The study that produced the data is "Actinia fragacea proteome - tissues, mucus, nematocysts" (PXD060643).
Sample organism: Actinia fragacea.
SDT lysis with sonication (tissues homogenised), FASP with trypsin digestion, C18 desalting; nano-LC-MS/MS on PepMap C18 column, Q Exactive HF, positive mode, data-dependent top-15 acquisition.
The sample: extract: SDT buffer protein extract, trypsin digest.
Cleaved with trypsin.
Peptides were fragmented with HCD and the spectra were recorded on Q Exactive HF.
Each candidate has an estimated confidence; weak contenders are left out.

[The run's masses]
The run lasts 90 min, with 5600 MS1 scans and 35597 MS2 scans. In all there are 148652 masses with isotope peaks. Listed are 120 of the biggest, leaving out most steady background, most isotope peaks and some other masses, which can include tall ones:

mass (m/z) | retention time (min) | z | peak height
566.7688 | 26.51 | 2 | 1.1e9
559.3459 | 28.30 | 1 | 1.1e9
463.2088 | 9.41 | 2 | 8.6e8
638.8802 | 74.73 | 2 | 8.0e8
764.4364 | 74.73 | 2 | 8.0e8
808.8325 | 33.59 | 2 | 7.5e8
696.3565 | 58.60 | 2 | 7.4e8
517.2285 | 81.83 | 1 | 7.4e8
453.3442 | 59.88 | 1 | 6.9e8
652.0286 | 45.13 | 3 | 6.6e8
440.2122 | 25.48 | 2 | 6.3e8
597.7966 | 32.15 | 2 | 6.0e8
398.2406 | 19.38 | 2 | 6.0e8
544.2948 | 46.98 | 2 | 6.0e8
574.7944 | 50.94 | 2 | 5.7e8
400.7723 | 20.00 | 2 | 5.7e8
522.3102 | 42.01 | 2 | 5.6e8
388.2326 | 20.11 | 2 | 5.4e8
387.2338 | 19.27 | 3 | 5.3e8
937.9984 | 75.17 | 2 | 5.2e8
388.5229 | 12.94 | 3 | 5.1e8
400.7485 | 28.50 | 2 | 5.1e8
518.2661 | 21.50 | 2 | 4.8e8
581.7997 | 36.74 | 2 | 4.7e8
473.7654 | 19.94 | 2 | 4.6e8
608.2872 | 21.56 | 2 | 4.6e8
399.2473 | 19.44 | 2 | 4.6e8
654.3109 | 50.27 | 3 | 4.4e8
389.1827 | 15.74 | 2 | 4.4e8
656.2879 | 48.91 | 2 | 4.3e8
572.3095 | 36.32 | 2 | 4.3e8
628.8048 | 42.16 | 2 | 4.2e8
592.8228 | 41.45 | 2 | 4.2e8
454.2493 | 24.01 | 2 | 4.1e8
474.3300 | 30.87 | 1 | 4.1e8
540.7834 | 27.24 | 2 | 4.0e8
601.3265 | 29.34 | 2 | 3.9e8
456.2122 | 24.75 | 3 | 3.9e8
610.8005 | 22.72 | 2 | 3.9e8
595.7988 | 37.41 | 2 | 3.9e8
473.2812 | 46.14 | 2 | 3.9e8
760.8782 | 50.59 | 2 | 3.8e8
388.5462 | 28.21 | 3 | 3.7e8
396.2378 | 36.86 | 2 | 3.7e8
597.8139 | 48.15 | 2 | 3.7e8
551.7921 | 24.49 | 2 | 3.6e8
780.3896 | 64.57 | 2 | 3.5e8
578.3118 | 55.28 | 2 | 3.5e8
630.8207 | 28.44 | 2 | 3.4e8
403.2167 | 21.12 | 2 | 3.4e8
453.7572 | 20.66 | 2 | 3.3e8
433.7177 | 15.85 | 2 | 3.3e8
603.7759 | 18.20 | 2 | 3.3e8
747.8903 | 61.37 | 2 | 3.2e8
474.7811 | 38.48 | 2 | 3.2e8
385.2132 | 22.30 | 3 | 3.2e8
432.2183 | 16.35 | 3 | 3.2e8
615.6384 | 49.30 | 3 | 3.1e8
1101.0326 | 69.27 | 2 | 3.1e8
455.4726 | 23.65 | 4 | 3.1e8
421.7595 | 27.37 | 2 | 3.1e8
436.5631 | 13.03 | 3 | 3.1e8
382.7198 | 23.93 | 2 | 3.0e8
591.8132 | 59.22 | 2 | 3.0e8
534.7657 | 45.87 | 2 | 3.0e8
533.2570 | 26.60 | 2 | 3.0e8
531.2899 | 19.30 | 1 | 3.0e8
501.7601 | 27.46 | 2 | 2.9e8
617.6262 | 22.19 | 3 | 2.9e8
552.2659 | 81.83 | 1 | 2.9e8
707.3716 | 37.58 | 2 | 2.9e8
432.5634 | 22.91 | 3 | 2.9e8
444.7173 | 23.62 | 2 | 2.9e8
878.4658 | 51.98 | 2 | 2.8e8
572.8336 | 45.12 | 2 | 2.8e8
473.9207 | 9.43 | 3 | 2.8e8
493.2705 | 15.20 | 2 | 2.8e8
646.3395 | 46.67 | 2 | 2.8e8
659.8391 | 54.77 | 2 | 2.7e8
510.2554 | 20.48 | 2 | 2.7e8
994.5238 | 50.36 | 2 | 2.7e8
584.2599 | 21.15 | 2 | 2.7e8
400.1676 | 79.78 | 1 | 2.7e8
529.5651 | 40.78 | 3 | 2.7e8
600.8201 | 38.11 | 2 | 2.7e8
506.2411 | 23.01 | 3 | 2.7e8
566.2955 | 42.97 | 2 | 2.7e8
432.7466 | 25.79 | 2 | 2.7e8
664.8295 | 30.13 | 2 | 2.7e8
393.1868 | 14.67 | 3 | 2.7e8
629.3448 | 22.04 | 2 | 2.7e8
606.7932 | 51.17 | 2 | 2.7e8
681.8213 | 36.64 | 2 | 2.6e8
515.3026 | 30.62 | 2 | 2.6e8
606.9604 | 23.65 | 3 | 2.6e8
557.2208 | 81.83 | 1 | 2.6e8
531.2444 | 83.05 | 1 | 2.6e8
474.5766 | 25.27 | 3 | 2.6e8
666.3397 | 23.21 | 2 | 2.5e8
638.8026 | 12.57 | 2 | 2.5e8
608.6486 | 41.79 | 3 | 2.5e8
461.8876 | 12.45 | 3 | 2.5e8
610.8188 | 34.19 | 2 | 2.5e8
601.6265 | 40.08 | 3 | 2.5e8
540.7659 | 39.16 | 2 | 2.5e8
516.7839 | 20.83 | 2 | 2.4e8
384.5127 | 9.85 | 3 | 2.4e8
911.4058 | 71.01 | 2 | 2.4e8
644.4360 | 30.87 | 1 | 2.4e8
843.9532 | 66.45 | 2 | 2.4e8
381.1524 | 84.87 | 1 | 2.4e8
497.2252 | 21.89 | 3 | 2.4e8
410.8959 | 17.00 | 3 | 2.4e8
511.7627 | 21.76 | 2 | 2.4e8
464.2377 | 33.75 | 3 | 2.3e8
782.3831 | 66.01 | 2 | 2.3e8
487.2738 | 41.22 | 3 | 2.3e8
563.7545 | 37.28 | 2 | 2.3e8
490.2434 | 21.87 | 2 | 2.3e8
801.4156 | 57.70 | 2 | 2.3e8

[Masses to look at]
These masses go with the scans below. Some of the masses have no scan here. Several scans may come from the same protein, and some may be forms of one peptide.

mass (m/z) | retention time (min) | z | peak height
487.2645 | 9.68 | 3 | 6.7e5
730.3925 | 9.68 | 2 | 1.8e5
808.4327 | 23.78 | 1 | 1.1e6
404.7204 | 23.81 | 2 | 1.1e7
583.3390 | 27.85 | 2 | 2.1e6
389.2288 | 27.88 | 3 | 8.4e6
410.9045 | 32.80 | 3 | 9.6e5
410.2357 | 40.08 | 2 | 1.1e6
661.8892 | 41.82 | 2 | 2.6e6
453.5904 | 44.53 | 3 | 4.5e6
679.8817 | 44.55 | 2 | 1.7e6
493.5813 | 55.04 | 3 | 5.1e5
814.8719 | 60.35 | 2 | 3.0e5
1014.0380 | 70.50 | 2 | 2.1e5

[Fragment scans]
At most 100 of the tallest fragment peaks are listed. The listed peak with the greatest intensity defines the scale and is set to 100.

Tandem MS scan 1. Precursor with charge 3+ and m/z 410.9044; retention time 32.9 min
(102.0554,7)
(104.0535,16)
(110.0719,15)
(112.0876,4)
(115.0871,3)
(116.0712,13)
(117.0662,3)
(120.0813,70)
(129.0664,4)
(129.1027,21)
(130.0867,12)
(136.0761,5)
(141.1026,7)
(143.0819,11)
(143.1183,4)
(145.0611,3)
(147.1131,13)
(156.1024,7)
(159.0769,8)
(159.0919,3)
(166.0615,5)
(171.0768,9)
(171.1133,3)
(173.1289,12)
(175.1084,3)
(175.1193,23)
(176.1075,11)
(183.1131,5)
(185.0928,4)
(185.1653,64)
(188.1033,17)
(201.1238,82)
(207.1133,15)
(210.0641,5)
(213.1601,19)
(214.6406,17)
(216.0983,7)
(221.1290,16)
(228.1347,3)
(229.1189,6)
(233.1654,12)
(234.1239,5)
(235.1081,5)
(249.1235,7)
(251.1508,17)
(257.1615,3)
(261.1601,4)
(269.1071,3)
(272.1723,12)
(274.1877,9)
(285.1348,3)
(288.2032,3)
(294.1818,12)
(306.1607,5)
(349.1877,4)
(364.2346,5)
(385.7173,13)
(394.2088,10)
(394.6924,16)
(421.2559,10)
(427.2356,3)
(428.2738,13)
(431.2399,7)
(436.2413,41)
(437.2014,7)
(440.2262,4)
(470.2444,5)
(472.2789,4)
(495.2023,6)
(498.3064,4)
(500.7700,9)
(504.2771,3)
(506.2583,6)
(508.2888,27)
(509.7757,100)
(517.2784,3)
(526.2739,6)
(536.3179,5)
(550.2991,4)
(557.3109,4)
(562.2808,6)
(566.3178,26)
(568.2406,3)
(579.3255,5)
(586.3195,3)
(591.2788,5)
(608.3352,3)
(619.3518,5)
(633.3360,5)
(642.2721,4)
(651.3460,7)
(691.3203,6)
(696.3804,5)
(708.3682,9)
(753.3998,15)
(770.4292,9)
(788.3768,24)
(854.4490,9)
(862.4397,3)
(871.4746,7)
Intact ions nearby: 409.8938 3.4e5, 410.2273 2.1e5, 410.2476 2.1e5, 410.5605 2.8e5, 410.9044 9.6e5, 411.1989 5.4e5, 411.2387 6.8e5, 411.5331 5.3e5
Call: VLFTGGLDRPR
Confidence: 99%
From: Sortilin-related receptor (LOC116293375, A0A6P8HVN8, Actinia tenebrosa)
Peak annotations:
m/z 112.0876: immonium R-NH3
m/z 120.0813: immonium F
m/z 143.1183: internal-GL-CO
m/z 159.0769: internal-TG
m/z 171.1133: internal-GL
m/z 175.1193: y1
m/z 185.1653: a2
m/z 201.1238: internal-LD-CO
m/z 213.1601: b2
m/z 214.6406: y3²⁺
m/z 216.0983: internal-TGG
m/z 221.1290: internal-FT-CO
m/z 228.1347: internal-GGL
m/z 229.1189: internal-LD
m/z 233.1654: internal-LF-CO
m/z 249.1235: internal-FT
m/z 261.1601: internal-LF
m/z 272.1723: y2
m/z 385.7173: y7²⁺
m/z 427.2356: y8-H2O²⁺
m/z 428.2738: y3
m/z 436.2413: y8²⁺
m/z 500.7700: y9-H2O²⁺
m/z 509.7757: y9²⁺
m/z 526.2739: y4-NH3
m/z 557.3109: b6-H2O
m/z 566.3178: y10²⁺
m/z 696.3804: y6-NH3
m/z 753.3998: y7-NH3
m/z 770.4292: y7
m/z 854.4490: y8-NH3
m/z 871.4746: y8

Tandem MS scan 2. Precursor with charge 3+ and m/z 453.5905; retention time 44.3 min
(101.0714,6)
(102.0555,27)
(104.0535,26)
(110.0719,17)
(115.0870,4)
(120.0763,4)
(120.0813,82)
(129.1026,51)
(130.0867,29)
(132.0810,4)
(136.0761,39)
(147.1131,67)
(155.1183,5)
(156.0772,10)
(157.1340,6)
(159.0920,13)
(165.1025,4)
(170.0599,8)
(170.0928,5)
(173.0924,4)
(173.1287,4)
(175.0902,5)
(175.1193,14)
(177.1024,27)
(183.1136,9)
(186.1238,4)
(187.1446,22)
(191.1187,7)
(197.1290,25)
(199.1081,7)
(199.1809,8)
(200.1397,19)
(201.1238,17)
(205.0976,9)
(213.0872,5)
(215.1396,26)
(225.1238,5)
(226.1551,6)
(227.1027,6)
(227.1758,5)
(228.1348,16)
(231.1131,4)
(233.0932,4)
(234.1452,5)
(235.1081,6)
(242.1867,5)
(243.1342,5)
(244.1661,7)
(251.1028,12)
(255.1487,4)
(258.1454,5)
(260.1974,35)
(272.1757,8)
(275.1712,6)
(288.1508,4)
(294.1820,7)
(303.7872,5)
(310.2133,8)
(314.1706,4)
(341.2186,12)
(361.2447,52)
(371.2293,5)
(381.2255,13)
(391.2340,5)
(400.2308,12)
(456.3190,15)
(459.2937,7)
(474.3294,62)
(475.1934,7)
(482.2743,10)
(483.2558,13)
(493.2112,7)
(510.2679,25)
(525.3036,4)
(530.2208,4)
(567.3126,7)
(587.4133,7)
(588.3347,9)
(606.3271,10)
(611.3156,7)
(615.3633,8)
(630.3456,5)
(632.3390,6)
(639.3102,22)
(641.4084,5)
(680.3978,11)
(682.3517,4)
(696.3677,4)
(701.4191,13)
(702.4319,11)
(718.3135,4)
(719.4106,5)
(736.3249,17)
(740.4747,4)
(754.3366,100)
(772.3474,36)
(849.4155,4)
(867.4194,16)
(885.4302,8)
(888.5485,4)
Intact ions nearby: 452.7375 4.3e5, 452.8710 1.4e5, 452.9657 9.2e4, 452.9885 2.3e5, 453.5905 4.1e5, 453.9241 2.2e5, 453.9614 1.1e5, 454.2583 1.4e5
Call: ELREEDILTLK
Confidence: 99%
From: Uncharacterized protein LOC116304714 (LOC116304714, A0A6P8ITV1, Actinia tenebrosa)
Peak annotations:
m/z 102.0555: a1
m/z 129.1026: y1-H2O
m/z 130.0867: y1-NH3
m/z 147.1131: y1
m/z 191.1187: b3-H2O²⁺
m/z 199.1809: internal-IL-CO
m/z 215.1396: a2
m/z 225.1238: b2-H2O
m/z 227.1758: internal-IL
m/z 242.1867: y2-H2O
m/z 243.1342: b2
m/z 260.1974: y2
m/z 361.2447: y3
m/z 381.2255: b3-H2O
m/z 456.3190: y4-H2O
m/z 474.3294: y4
m/z 510.2679: b4-H2O
m/z 530.2208: internal-REED
m/z 587.4133: y5
m/z 615.3633: y10²⁺
m/z 639.3102: b5-H2O
m/z 754.3366: b6-H2O
m/z 772.3474: b6
m/z 867.4194: b7-H2O
m/z 885.4302: b7

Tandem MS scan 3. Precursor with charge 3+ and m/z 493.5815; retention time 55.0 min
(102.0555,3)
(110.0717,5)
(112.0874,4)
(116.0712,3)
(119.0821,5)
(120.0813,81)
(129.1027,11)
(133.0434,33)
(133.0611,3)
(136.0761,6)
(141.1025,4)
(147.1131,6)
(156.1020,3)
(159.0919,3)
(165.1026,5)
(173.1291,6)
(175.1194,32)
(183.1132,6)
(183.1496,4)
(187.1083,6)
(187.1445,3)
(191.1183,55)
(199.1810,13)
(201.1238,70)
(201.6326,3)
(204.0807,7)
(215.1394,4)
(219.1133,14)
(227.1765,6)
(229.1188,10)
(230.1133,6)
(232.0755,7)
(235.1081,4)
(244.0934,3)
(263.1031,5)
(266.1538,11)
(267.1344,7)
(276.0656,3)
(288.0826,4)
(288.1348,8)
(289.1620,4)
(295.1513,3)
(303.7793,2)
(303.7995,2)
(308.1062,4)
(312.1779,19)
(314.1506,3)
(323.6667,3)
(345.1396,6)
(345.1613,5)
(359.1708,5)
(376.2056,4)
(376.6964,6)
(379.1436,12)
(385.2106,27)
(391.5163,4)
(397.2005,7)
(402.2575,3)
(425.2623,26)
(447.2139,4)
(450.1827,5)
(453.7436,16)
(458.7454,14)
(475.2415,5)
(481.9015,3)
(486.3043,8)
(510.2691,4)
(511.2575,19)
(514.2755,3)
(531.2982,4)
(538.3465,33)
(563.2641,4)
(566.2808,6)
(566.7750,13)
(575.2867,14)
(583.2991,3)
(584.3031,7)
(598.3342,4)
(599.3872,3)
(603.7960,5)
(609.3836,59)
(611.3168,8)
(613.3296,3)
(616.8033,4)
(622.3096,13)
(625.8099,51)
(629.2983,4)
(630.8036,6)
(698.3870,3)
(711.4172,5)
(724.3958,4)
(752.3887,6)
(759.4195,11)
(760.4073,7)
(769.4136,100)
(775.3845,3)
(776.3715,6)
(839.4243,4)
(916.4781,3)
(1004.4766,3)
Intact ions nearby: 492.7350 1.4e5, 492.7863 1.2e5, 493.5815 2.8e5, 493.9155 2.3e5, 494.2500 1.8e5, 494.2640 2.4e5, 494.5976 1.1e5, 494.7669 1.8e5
Call: DLTQDIFDEARR
Confidence: 99%
From: NSFL1 cofactor p47-like (LOC116308623, A0A6P8JB93, Actinia tenebrosa)
Peak annotations:
m/z 102.0555: immonium E
m/z 112.0874: immonium R-NH3
m/z 120.0813: immonium F
m/z 175.1194: y1
m/z 201.1238: a2
m/z 201.6326: y3²⁺
m/z 229.1188: b2
m/z 266.1538: y4²⁺
m/z 323.6667: y5²⁺
m/z 345.1396: internal-TQD
m/z 397.2005: y6²⁺
m/z 402.2575: y3
m/z 453.7436: y7²⁺
m/z 511.2575: y8²⁺
m/z 514.2755: y4-NH3
m/z 531.2982: y4
m/z 566.2808: y9-H2O²⁺
m/z 566.7750: y9-NH3²⁺
m/z 575.2867: y9²⁺
m/z 616.8033: y10-H2O²⁺
m/z 625.8099: y10²⁺
m/z 629.2983: y5-NH3
m/z 775.3845: y6-H2O
m/z 776.3715: y6-NH3
m/z 1004.4766: y8-NH3

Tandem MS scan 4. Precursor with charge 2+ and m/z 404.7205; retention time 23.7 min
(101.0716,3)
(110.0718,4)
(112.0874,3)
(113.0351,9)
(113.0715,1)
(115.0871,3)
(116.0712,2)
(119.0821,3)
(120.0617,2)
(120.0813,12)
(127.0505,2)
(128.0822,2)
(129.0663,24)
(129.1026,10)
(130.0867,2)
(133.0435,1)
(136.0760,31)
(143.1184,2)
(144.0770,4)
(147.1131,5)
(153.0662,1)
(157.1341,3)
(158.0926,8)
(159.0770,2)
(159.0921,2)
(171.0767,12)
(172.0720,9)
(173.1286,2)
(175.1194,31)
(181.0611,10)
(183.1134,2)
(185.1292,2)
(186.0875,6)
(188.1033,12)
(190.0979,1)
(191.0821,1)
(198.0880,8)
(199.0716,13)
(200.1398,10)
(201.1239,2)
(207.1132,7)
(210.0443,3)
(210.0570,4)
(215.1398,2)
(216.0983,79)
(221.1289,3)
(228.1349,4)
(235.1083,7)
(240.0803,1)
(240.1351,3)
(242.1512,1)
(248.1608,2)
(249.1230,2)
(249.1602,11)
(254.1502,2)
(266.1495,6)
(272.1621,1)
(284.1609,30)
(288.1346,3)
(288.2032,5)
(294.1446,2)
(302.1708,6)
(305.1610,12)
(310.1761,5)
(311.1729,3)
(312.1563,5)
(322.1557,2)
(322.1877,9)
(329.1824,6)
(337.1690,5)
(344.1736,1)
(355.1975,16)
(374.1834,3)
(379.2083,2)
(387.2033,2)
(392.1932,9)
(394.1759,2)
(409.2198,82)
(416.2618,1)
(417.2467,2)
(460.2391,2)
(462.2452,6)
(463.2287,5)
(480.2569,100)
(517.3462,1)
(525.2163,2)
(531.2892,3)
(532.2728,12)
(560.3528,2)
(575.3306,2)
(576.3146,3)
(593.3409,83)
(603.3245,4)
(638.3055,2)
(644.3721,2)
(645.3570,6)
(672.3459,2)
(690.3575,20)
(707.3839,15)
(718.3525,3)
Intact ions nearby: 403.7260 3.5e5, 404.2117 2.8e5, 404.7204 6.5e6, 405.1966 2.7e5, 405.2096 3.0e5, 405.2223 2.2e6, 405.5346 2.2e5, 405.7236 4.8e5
Call: TNLASFR
Confidence: 99%
From: Uncharacterized protein LOC116304714 (LOC116304714, A0A6P8ITV1, Actinia tenebrosa)
Peak annotations:
m/z 112.0874: immonium R-NH3
m/z 120.0813: immonium F
m/z 157.1341: internal-LA-CO
m/z 158.0926: y1-NH3
m/z 159.0770: internal-AS
m/z 175.1194: y1
m/z 185.1292: internal-LA
m/z 188.1033: a2
m/z 198.0880: b2-H2O
m/z 199.0716: b2-NH3
m/z 200.1398: internal-NL-CO
m/z 207.1132: internal-SF-CO
m/z 216.0983: b2
m/z 228.1349: internal-NL
m/z 235.1083: internal-SF
m/z 254.1502: internal-LAS-H2O
m/z 272.1621: internal-LAS
m/z 305.1610: y2-NH3
m/z 311.1729: b3-H2O
m/z 312.1563: b3-NH3
m/z 322.1877: y2
m/z 329.1824: b3
m/z 392.1932: y3-NH3
m/z 409.2198: y3
m/z 462.2452: y4-H2O
m/z 463.2287: y4-NH3
m/z 480.2569: y4
m/z 575.3306: y5-H2O
m/z 576.3146: y5-NH3
m/z 593.3409: y5
m/z 690.3575: y6-NH3
m/z 707.3839: y6

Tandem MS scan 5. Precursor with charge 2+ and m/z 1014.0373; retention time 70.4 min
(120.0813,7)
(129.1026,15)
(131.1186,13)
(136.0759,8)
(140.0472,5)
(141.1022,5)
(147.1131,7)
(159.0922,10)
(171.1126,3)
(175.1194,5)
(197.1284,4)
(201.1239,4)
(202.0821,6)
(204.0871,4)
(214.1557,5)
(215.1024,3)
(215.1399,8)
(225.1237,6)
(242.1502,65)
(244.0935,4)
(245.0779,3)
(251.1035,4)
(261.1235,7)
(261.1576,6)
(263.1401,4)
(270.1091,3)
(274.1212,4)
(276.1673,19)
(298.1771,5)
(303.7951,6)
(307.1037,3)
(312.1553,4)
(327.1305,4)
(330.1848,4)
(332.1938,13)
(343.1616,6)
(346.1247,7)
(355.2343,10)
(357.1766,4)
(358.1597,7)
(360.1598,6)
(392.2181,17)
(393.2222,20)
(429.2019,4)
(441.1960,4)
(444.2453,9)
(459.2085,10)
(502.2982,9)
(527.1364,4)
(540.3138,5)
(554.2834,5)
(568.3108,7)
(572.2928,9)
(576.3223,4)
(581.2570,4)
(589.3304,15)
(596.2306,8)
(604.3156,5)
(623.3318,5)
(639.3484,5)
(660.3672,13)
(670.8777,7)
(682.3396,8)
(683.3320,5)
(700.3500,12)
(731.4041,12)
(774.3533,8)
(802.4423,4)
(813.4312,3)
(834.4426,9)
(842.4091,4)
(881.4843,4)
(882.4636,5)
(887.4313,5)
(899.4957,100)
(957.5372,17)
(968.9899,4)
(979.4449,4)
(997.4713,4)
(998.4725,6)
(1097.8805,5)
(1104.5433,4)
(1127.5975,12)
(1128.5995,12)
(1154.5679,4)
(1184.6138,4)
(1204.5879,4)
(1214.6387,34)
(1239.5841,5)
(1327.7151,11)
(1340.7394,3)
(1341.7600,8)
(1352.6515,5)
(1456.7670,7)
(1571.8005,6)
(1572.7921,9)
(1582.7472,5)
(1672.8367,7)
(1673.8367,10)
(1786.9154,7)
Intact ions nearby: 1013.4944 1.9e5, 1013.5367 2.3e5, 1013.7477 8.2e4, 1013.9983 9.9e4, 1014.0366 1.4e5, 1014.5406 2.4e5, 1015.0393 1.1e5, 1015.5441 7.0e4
Call: LQLTDELSDIPAAASGIANK
Confidence: 99%
From: Charged multivesicular body protein 2a-like (LOC116297379, A0A6P8I1Q4, Actinia tenebrosa)
Peak annotations:
m/z 129.1026: y1-H2O
m/z 147.1131: y1
m/z 171.1126: internal-GI
m/z 197.1284: internal-LT-H2O
m/z 201.1239: internal-LS
m/z 214.1557: a2
m/z 215.1399: internal-LT
m/z 225.1237: b2-NH3
m/z 242.1502: b2
m/z 245.0779: internal-DE
m/z 261.1576: y2
m/z 332.1938: y3
m/z 346.1247: internal-TDE
m/z 355.2343: b3
m/z 358.1597: internal-DEL
m/z 459.2085: internal-LTDE
m/z 502.2982: y5
m/z 554.2834: b5-NH3
m/z 589.3304: y6
m/z 660.3672: y7
m/z 682.3396: b6-H2O
m/z 683.3320: b6-NH3
m/z 700.3500: b6
m/z 731.4041: y8
m/z 802.4423: y9
m/z 813.4312: b7
m/z 881.4843: y10-H2O
m/z 882.4636: b8-H2O
m/z 899.4957: y10
m/z 998.4725: b9-NH3
m/z 1127.5975: y12
m/z 1128.5995: y12 M+1
m/z 1214.6387: y13
m/z 1327.7151: y14
m/z 1456.7670: y15
m/z 1571.8005: y16
m/z 1572.7921: y16 M+1
m/z 1672.8367: y17
m/z 1673.8367: y17 M+1

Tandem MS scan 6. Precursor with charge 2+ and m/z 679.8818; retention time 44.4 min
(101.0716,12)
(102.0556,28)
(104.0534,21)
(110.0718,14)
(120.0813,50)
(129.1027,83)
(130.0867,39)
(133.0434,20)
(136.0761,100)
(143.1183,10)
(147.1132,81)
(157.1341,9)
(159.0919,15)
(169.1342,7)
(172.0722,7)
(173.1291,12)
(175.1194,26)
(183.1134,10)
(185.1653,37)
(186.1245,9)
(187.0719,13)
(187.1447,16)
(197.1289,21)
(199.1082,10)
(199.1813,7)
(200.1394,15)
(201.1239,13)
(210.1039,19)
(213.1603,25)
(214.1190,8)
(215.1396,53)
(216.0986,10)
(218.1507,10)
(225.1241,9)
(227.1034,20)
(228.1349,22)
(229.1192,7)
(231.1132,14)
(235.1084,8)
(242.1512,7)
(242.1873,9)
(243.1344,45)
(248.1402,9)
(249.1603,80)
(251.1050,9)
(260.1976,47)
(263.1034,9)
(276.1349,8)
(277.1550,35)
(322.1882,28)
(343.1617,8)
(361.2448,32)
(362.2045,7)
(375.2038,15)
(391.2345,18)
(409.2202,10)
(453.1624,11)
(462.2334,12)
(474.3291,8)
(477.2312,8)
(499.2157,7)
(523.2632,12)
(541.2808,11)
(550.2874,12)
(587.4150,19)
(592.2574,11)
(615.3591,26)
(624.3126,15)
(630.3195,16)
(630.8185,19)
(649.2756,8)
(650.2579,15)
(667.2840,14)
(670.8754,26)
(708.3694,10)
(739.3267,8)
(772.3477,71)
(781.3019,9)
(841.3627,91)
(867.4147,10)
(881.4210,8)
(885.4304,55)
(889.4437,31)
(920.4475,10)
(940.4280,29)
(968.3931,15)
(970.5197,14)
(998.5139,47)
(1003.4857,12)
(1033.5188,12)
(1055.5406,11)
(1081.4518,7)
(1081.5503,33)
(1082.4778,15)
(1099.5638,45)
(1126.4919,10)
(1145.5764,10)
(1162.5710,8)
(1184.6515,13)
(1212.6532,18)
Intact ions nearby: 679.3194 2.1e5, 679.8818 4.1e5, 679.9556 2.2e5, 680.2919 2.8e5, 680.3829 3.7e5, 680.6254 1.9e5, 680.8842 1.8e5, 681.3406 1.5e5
The same neutral mass as scan 2, in a different charge state and at about the same time. The peaks in common include scan 2's b6, b7, y1, y2, y3, y4, y5 and y10²⁺.
Call: ELREEDILTLK
Confidence: 99%
From: Uncharacterized protein LOC116304714 (LOC116304714, A0A6P8ITV1, Actinia tenebrosa)
Peak annotations:
m/z 102.0556: a1
m/z 129.1027: y1-H2O
m/z 130.0867: y1-NH3
m/z 147.1132: y1
m/z 215.1396: a2
m/z 225.1241: b2-H2O
m/z 242.1873: y2-H2O
m/z 243.1344: b2
m/z 260.1976: y2
m/z 361.2448: y3
m/z 474.3291: y4
m/z 541.2808: b9-H2O²⁺
m/z 550.2874: b9²⁺
m/z 587.4150: y5
m/z 615.3591: y10²⁺
m/z 670.8754: p-H2O²⁺
m/z 772.3477: b6
m/z 867.4147: b7-H2O
m/z 885.4304: b7
m/z 970.5197: a8
m/z 998.5139: b8
m/z 1081.5503: b9-H2O
m/z 1099.5638: b9
m/z 1184.6515: a10
m/z 1212.6532: b10

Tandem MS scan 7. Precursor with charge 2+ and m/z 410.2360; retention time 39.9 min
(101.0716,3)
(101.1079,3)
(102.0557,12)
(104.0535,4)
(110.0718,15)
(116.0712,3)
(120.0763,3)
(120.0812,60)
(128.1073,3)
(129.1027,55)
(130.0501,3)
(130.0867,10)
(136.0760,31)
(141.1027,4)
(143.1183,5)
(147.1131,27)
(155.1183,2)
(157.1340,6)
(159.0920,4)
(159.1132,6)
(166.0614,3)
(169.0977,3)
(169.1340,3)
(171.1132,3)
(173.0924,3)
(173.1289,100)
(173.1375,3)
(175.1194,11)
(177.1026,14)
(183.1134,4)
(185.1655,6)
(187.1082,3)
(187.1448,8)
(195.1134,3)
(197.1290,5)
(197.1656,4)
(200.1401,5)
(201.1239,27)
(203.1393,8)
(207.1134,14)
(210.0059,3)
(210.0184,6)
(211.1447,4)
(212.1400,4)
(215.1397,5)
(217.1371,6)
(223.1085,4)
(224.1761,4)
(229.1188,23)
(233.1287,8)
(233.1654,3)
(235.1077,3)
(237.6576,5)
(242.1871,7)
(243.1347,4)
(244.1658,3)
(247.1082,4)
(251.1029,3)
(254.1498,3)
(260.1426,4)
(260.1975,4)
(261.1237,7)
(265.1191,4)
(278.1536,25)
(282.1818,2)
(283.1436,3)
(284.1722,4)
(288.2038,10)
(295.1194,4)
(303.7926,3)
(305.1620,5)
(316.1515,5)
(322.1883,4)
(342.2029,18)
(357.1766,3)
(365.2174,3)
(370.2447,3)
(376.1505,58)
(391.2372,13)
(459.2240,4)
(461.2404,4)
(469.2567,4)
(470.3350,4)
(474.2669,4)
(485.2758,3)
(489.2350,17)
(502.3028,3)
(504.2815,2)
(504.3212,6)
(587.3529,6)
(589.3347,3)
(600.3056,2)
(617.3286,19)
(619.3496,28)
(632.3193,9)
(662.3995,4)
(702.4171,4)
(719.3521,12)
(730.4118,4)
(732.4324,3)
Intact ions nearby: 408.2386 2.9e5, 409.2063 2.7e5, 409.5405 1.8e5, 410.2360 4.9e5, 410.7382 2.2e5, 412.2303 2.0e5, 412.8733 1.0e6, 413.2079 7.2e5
Call: SLDLLMK
Confidence: 75%
Lower-ranked matches: SLDIIMK, 25%
The sequence fits with Ile and with Leu.
From: Unconventional myosin-VIIa-like (LOC116295229, A0A6P8HR51, Actinia tenebrosa)
Peak annotations (first sequence):
m/z 101.1079: immonium K
m/z 104.0535: immonium M
m/z 129.1027: y1-H2O
m/z 130.0867: y1-NH3
m/z 147.1131: y1
m/z 173.1289: a2
m/z 183.1134: b2-H2O
m/z 201.1239: b2
m/z 260.1426: y2-H2O
m/z 261.1237: y2-NH3
m/z 278.1536: y2
m/z 316.1515: b3
m/z 342.2029: internal-LDL
m/z 391.2372: y3
m/z 504.3212: y4
m/z 619.3496: y5
m/z 732.4324: y6

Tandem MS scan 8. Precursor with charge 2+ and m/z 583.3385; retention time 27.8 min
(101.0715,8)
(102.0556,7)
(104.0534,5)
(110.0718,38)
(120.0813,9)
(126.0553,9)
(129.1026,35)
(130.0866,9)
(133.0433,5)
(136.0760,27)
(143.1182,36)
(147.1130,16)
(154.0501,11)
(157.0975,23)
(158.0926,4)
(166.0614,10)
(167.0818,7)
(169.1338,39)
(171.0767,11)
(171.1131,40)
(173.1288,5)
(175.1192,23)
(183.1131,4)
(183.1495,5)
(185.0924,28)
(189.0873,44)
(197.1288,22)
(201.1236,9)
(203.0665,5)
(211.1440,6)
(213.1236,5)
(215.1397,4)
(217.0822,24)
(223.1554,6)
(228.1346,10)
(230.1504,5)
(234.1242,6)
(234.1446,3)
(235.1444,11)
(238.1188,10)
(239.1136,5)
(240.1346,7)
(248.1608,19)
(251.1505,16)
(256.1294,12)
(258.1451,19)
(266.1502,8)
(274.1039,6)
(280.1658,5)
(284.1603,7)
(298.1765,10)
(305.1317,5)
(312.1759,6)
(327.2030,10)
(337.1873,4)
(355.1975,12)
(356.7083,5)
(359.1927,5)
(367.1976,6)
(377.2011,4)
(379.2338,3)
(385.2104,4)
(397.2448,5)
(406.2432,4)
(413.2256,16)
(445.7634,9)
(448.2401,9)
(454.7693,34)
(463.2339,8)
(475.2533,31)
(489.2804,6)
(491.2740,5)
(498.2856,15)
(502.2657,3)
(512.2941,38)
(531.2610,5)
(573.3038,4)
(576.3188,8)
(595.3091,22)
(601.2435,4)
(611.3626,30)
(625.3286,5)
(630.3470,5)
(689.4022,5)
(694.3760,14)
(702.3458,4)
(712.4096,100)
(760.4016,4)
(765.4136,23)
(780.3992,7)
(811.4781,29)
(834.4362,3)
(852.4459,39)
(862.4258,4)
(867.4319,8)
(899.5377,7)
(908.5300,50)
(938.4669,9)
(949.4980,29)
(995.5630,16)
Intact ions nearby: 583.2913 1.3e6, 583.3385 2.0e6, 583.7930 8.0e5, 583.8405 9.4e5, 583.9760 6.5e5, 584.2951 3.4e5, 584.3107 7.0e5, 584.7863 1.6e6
Call: GLSPVTVVTHR
Confidence: 99%
From: Uncharacterized protein LOC116304714 (LOC116304714, A0A6P8ITV1, Actinia tenebrosa)
Peak annotations:
m/z 110.0718: immonium H
m/z 143.1182: a2
m/z 158.0926: y1-NH3
m/z 171.1131: b2
m/z 175.1192: y1
m/z 230.1504: a3
m/z 240.1346: b3-H2O
m/z 258.1451: b3
m/z 266.1502: internal-SPV-H2O
m/z 280.1658: internal-LSP-H2O
m/z 284.1603: internal-SPV
m/z 298.1765: internal-LSP
m/z 312.1759: y2
m/z 327.2030: a4
m/z 337.1873: b4-H2O
m/z 355.1975: b4
m/z 356.7083: y6²⁺
m/z 385.2104: internal-SPVT
m/z 397.2448: internal-LSPV
m/z 406.2432: y7²⁺
m/z 413.2256: y3
m/z 445.7634: y8-H2O²⁺
m/z 454.7693: y8²⁺
m/z 489.2804: y9-H2O²⁺
m/z 498.2856: y9²⁺
m/z 512.2941: y4
m/z 611.3626: y5
m/z 712.4096: y6
m/z 811.4781: y7
m/z 908.5300: y8
m/z 995.5630: y9

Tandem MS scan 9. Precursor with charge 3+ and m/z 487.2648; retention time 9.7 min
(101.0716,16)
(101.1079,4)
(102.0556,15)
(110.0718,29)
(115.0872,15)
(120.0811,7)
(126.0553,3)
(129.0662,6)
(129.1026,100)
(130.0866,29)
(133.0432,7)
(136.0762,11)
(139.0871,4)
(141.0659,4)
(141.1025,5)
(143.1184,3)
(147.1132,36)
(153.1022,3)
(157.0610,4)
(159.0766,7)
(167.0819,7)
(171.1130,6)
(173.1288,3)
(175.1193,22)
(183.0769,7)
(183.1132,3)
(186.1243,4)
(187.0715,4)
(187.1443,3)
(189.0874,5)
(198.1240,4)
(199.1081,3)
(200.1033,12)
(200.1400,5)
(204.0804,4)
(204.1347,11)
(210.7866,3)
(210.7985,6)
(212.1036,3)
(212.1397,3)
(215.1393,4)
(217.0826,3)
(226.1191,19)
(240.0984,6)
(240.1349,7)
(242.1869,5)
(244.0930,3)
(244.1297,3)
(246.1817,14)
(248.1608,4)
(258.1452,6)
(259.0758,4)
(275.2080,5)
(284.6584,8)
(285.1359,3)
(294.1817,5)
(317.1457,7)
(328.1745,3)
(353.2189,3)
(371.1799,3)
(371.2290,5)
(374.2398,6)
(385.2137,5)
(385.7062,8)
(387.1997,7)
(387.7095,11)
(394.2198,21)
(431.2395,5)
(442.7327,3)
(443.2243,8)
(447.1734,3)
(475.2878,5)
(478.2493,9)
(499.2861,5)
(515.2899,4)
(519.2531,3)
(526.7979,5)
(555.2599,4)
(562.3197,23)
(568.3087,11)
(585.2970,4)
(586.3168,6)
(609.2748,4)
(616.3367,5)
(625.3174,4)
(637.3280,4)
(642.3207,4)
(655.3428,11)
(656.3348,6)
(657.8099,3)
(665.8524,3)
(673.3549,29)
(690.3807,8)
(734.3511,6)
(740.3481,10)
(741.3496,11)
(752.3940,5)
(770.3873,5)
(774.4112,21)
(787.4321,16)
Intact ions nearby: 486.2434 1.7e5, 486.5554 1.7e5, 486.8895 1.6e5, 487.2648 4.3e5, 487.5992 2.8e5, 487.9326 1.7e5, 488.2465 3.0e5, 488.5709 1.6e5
Call: KLEQSSPQSTGAVK
Confidence: 99%
From: Ras-related protein Rab-8A-like (LOC116300906, A0A6P8IGA4, Actinia tenebrosa)
Peak annotations:
m/z 101.0716: immonium Q
m/z 101.1079: a1
m/z 102.0556: immonium E
m/z 129.1026: y1-H2O
m/z 130.0866: y1-NH3
m/z 147.1132: y1
m/z 242.1869: b2
m/z 246.1817: y2
m/z 284.6584: b5-H2O²⁺
m/z 317.1457: internal-QST
m/z 328.1745: b6-H2O²⁺
m/z 353.2189: b3-H2O
m/z 371.2290: b3
m/z 374.2398: y4
m/z 385.2137: y8-H2O²⁺
m/z 385.7062: b7²⁺
m/z 394.2198: y8²⁺
m/z 475.2878: y5
m/z 499.2861: b4
m/z 562.3197: y6
m/z 568.3087: b5-H2O
m/z 586.3168: b5
m/z 655.3428: b6-H2O
m/z 673.3549: b6
m/z 690.3807: y7
m/z 752.3940: b7-H2O
m/z 787.4321: y8

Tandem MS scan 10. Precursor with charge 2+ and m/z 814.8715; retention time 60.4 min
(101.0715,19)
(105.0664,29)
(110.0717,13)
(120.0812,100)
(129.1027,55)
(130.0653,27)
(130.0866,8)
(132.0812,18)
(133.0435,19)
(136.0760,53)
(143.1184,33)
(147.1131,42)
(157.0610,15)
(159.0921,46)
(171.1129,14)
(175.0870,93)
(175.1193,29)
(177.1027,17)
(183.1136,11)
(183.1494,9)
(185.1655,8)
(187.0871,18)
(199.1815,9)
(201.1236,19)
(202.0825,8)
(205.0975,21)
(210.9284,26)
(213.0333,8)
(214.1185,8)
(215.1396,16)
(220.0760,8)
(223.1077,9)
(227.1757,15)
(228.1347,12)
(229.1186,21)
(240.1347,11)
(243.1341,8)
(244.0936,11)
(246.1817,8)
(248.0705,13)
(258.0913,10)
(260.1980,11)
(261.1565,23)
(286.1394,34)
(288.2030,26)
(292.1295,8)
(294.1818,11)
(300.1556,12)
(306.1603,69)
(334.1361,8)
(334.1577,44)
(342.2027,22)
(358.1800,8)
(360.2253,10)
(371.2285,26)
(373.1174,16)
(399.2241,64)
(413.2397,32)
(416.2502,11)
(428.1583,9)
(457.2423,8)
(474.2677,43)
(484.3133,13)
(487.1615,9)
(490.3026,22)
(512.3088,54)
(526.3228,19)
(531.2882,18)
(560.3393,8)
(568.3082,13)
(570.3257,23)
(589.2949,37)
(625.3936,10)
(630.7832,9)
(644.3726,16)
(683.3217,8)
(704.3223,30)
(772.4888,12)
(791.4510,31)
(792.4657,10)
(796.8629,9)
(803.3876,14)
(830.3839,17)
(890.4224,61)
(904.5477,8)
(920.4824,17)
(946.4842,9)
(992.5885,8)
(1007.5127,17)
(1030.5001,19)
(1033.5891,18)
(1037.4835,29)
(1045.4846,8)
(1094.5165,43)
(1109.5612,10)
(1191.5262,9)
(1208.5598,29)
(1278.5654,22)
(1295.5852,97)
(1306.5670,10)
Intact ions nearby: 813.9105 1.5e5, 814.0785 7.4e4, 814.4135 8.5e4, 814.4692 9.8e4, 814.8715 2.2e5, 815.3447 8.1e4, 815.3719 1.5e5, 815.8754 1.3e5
Call: FWSNGFSVDDGELR
Confidence: 99%
From: NSFL1 cofactor p47-like (LOC116308623, A0A6P8JB93, Actinia tenebrosa)
Peak annotations:
m/z 120.0812: immonium F
m/z 159.0921: immonium W
m/z 175.1193: y1
m/z 288.2030: y2
m/z 292.1295: internal-GFS
m/z 300.1556: internal-GEL
m/z 306.1603: a2
m/z 334.1577: b2
m/z 457.2423: y4-NH3
m/z 474.2677: y4
m/z 589.2949: y5
m/z 704.3223: y6
m/z 803.3876: y7
m/z 890.4224: y8
m/z 1037.4835: y9
m/z 1094.5165: y10
m/z 1191.5262: y11-NH3
m/z 1208.5598: y11
m/z 1278.5654: y12-NH3
m/z 1295.5852: y12

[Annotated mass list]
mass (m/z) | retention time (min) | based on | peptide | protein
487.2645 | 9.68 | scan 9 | KLEQSSPQSTGAVK | Ras-related protein Rab-8A-like (A0A6P8IGA4)
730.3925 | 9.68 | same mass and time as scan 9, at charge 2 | KLEQSSPQSTGAVK | Ras-related protein Rab-8A-like (A0A6P8IGA4)
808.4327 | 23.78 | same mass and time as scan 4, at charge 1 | TNLASFR | Uncharacterized protein LOC116304714 (A0A6P8ITV1)
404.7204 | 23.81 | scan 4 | TNLASFR | Uncharacterized protein LOC116304714 (A0A6P8ITV1)
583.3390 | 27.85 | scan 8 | GLSPVTVVTHR | Uncharacterized protein LOC116304714 (A0A6P8ITV1)
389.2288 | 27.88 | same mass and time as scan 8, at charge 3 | GLSPVTVVTHR | Uncharacterized protein LOC116304714 (A0A6P8ITV1)
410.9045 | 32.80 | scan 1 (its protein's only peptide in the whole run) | VLFTGGLDRPR | Sortilin-related receptor (A0A6P8HVN8) (rests on one peptide)
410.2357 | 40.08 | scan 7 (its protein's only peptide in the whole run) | SLDLLMK (I or L uncertain) | Unconventional myosin-VIIa-like (A0A6P8HR51) (rests on one peptide)
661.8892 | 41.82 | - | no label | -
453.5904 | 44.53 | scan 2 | ELREEDILTLK | Uncharacterized protein LOC116304714 (A0A6P8ITV1)
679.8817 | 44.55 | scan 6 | ELREEDILTLK | Uncharacterized protein LOC116304714 (A0A6P8ITV1)
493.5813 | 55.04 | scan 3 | DLTQDIFDEARR | NSFL1 cofactor p47-like (A0A6P8JB93)
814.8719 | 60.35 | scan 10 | FWSNGFSVDDGELR | NSFL1 cofactor p47-like (A0A6P8JB93)
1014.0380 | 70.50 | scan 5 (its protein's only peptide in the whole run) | LQLTDELSDIPAAASGIANK | Charged multivesicular body protein 2a-like (A0A6P8I1Q4) (rests on one peptide)

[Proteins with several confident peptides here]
- Scans 2, 4, 6 and 8: 3 peptides of Uncharacterized protein LOC116304714 (LOC116304714, A0A6P8ITV1, Actinia tenebrosa). These scans cover residues 115-121, 273-283 and 408-418 of its 453 residues.
- Scans 3 and 10: 2 peptides of NSFL1 cofactor p47-like (LOC116308623, A0A6P8JB93, Actinia tenebrosa). These scans cover residues 125-136 and 193-206 of its 382 residues.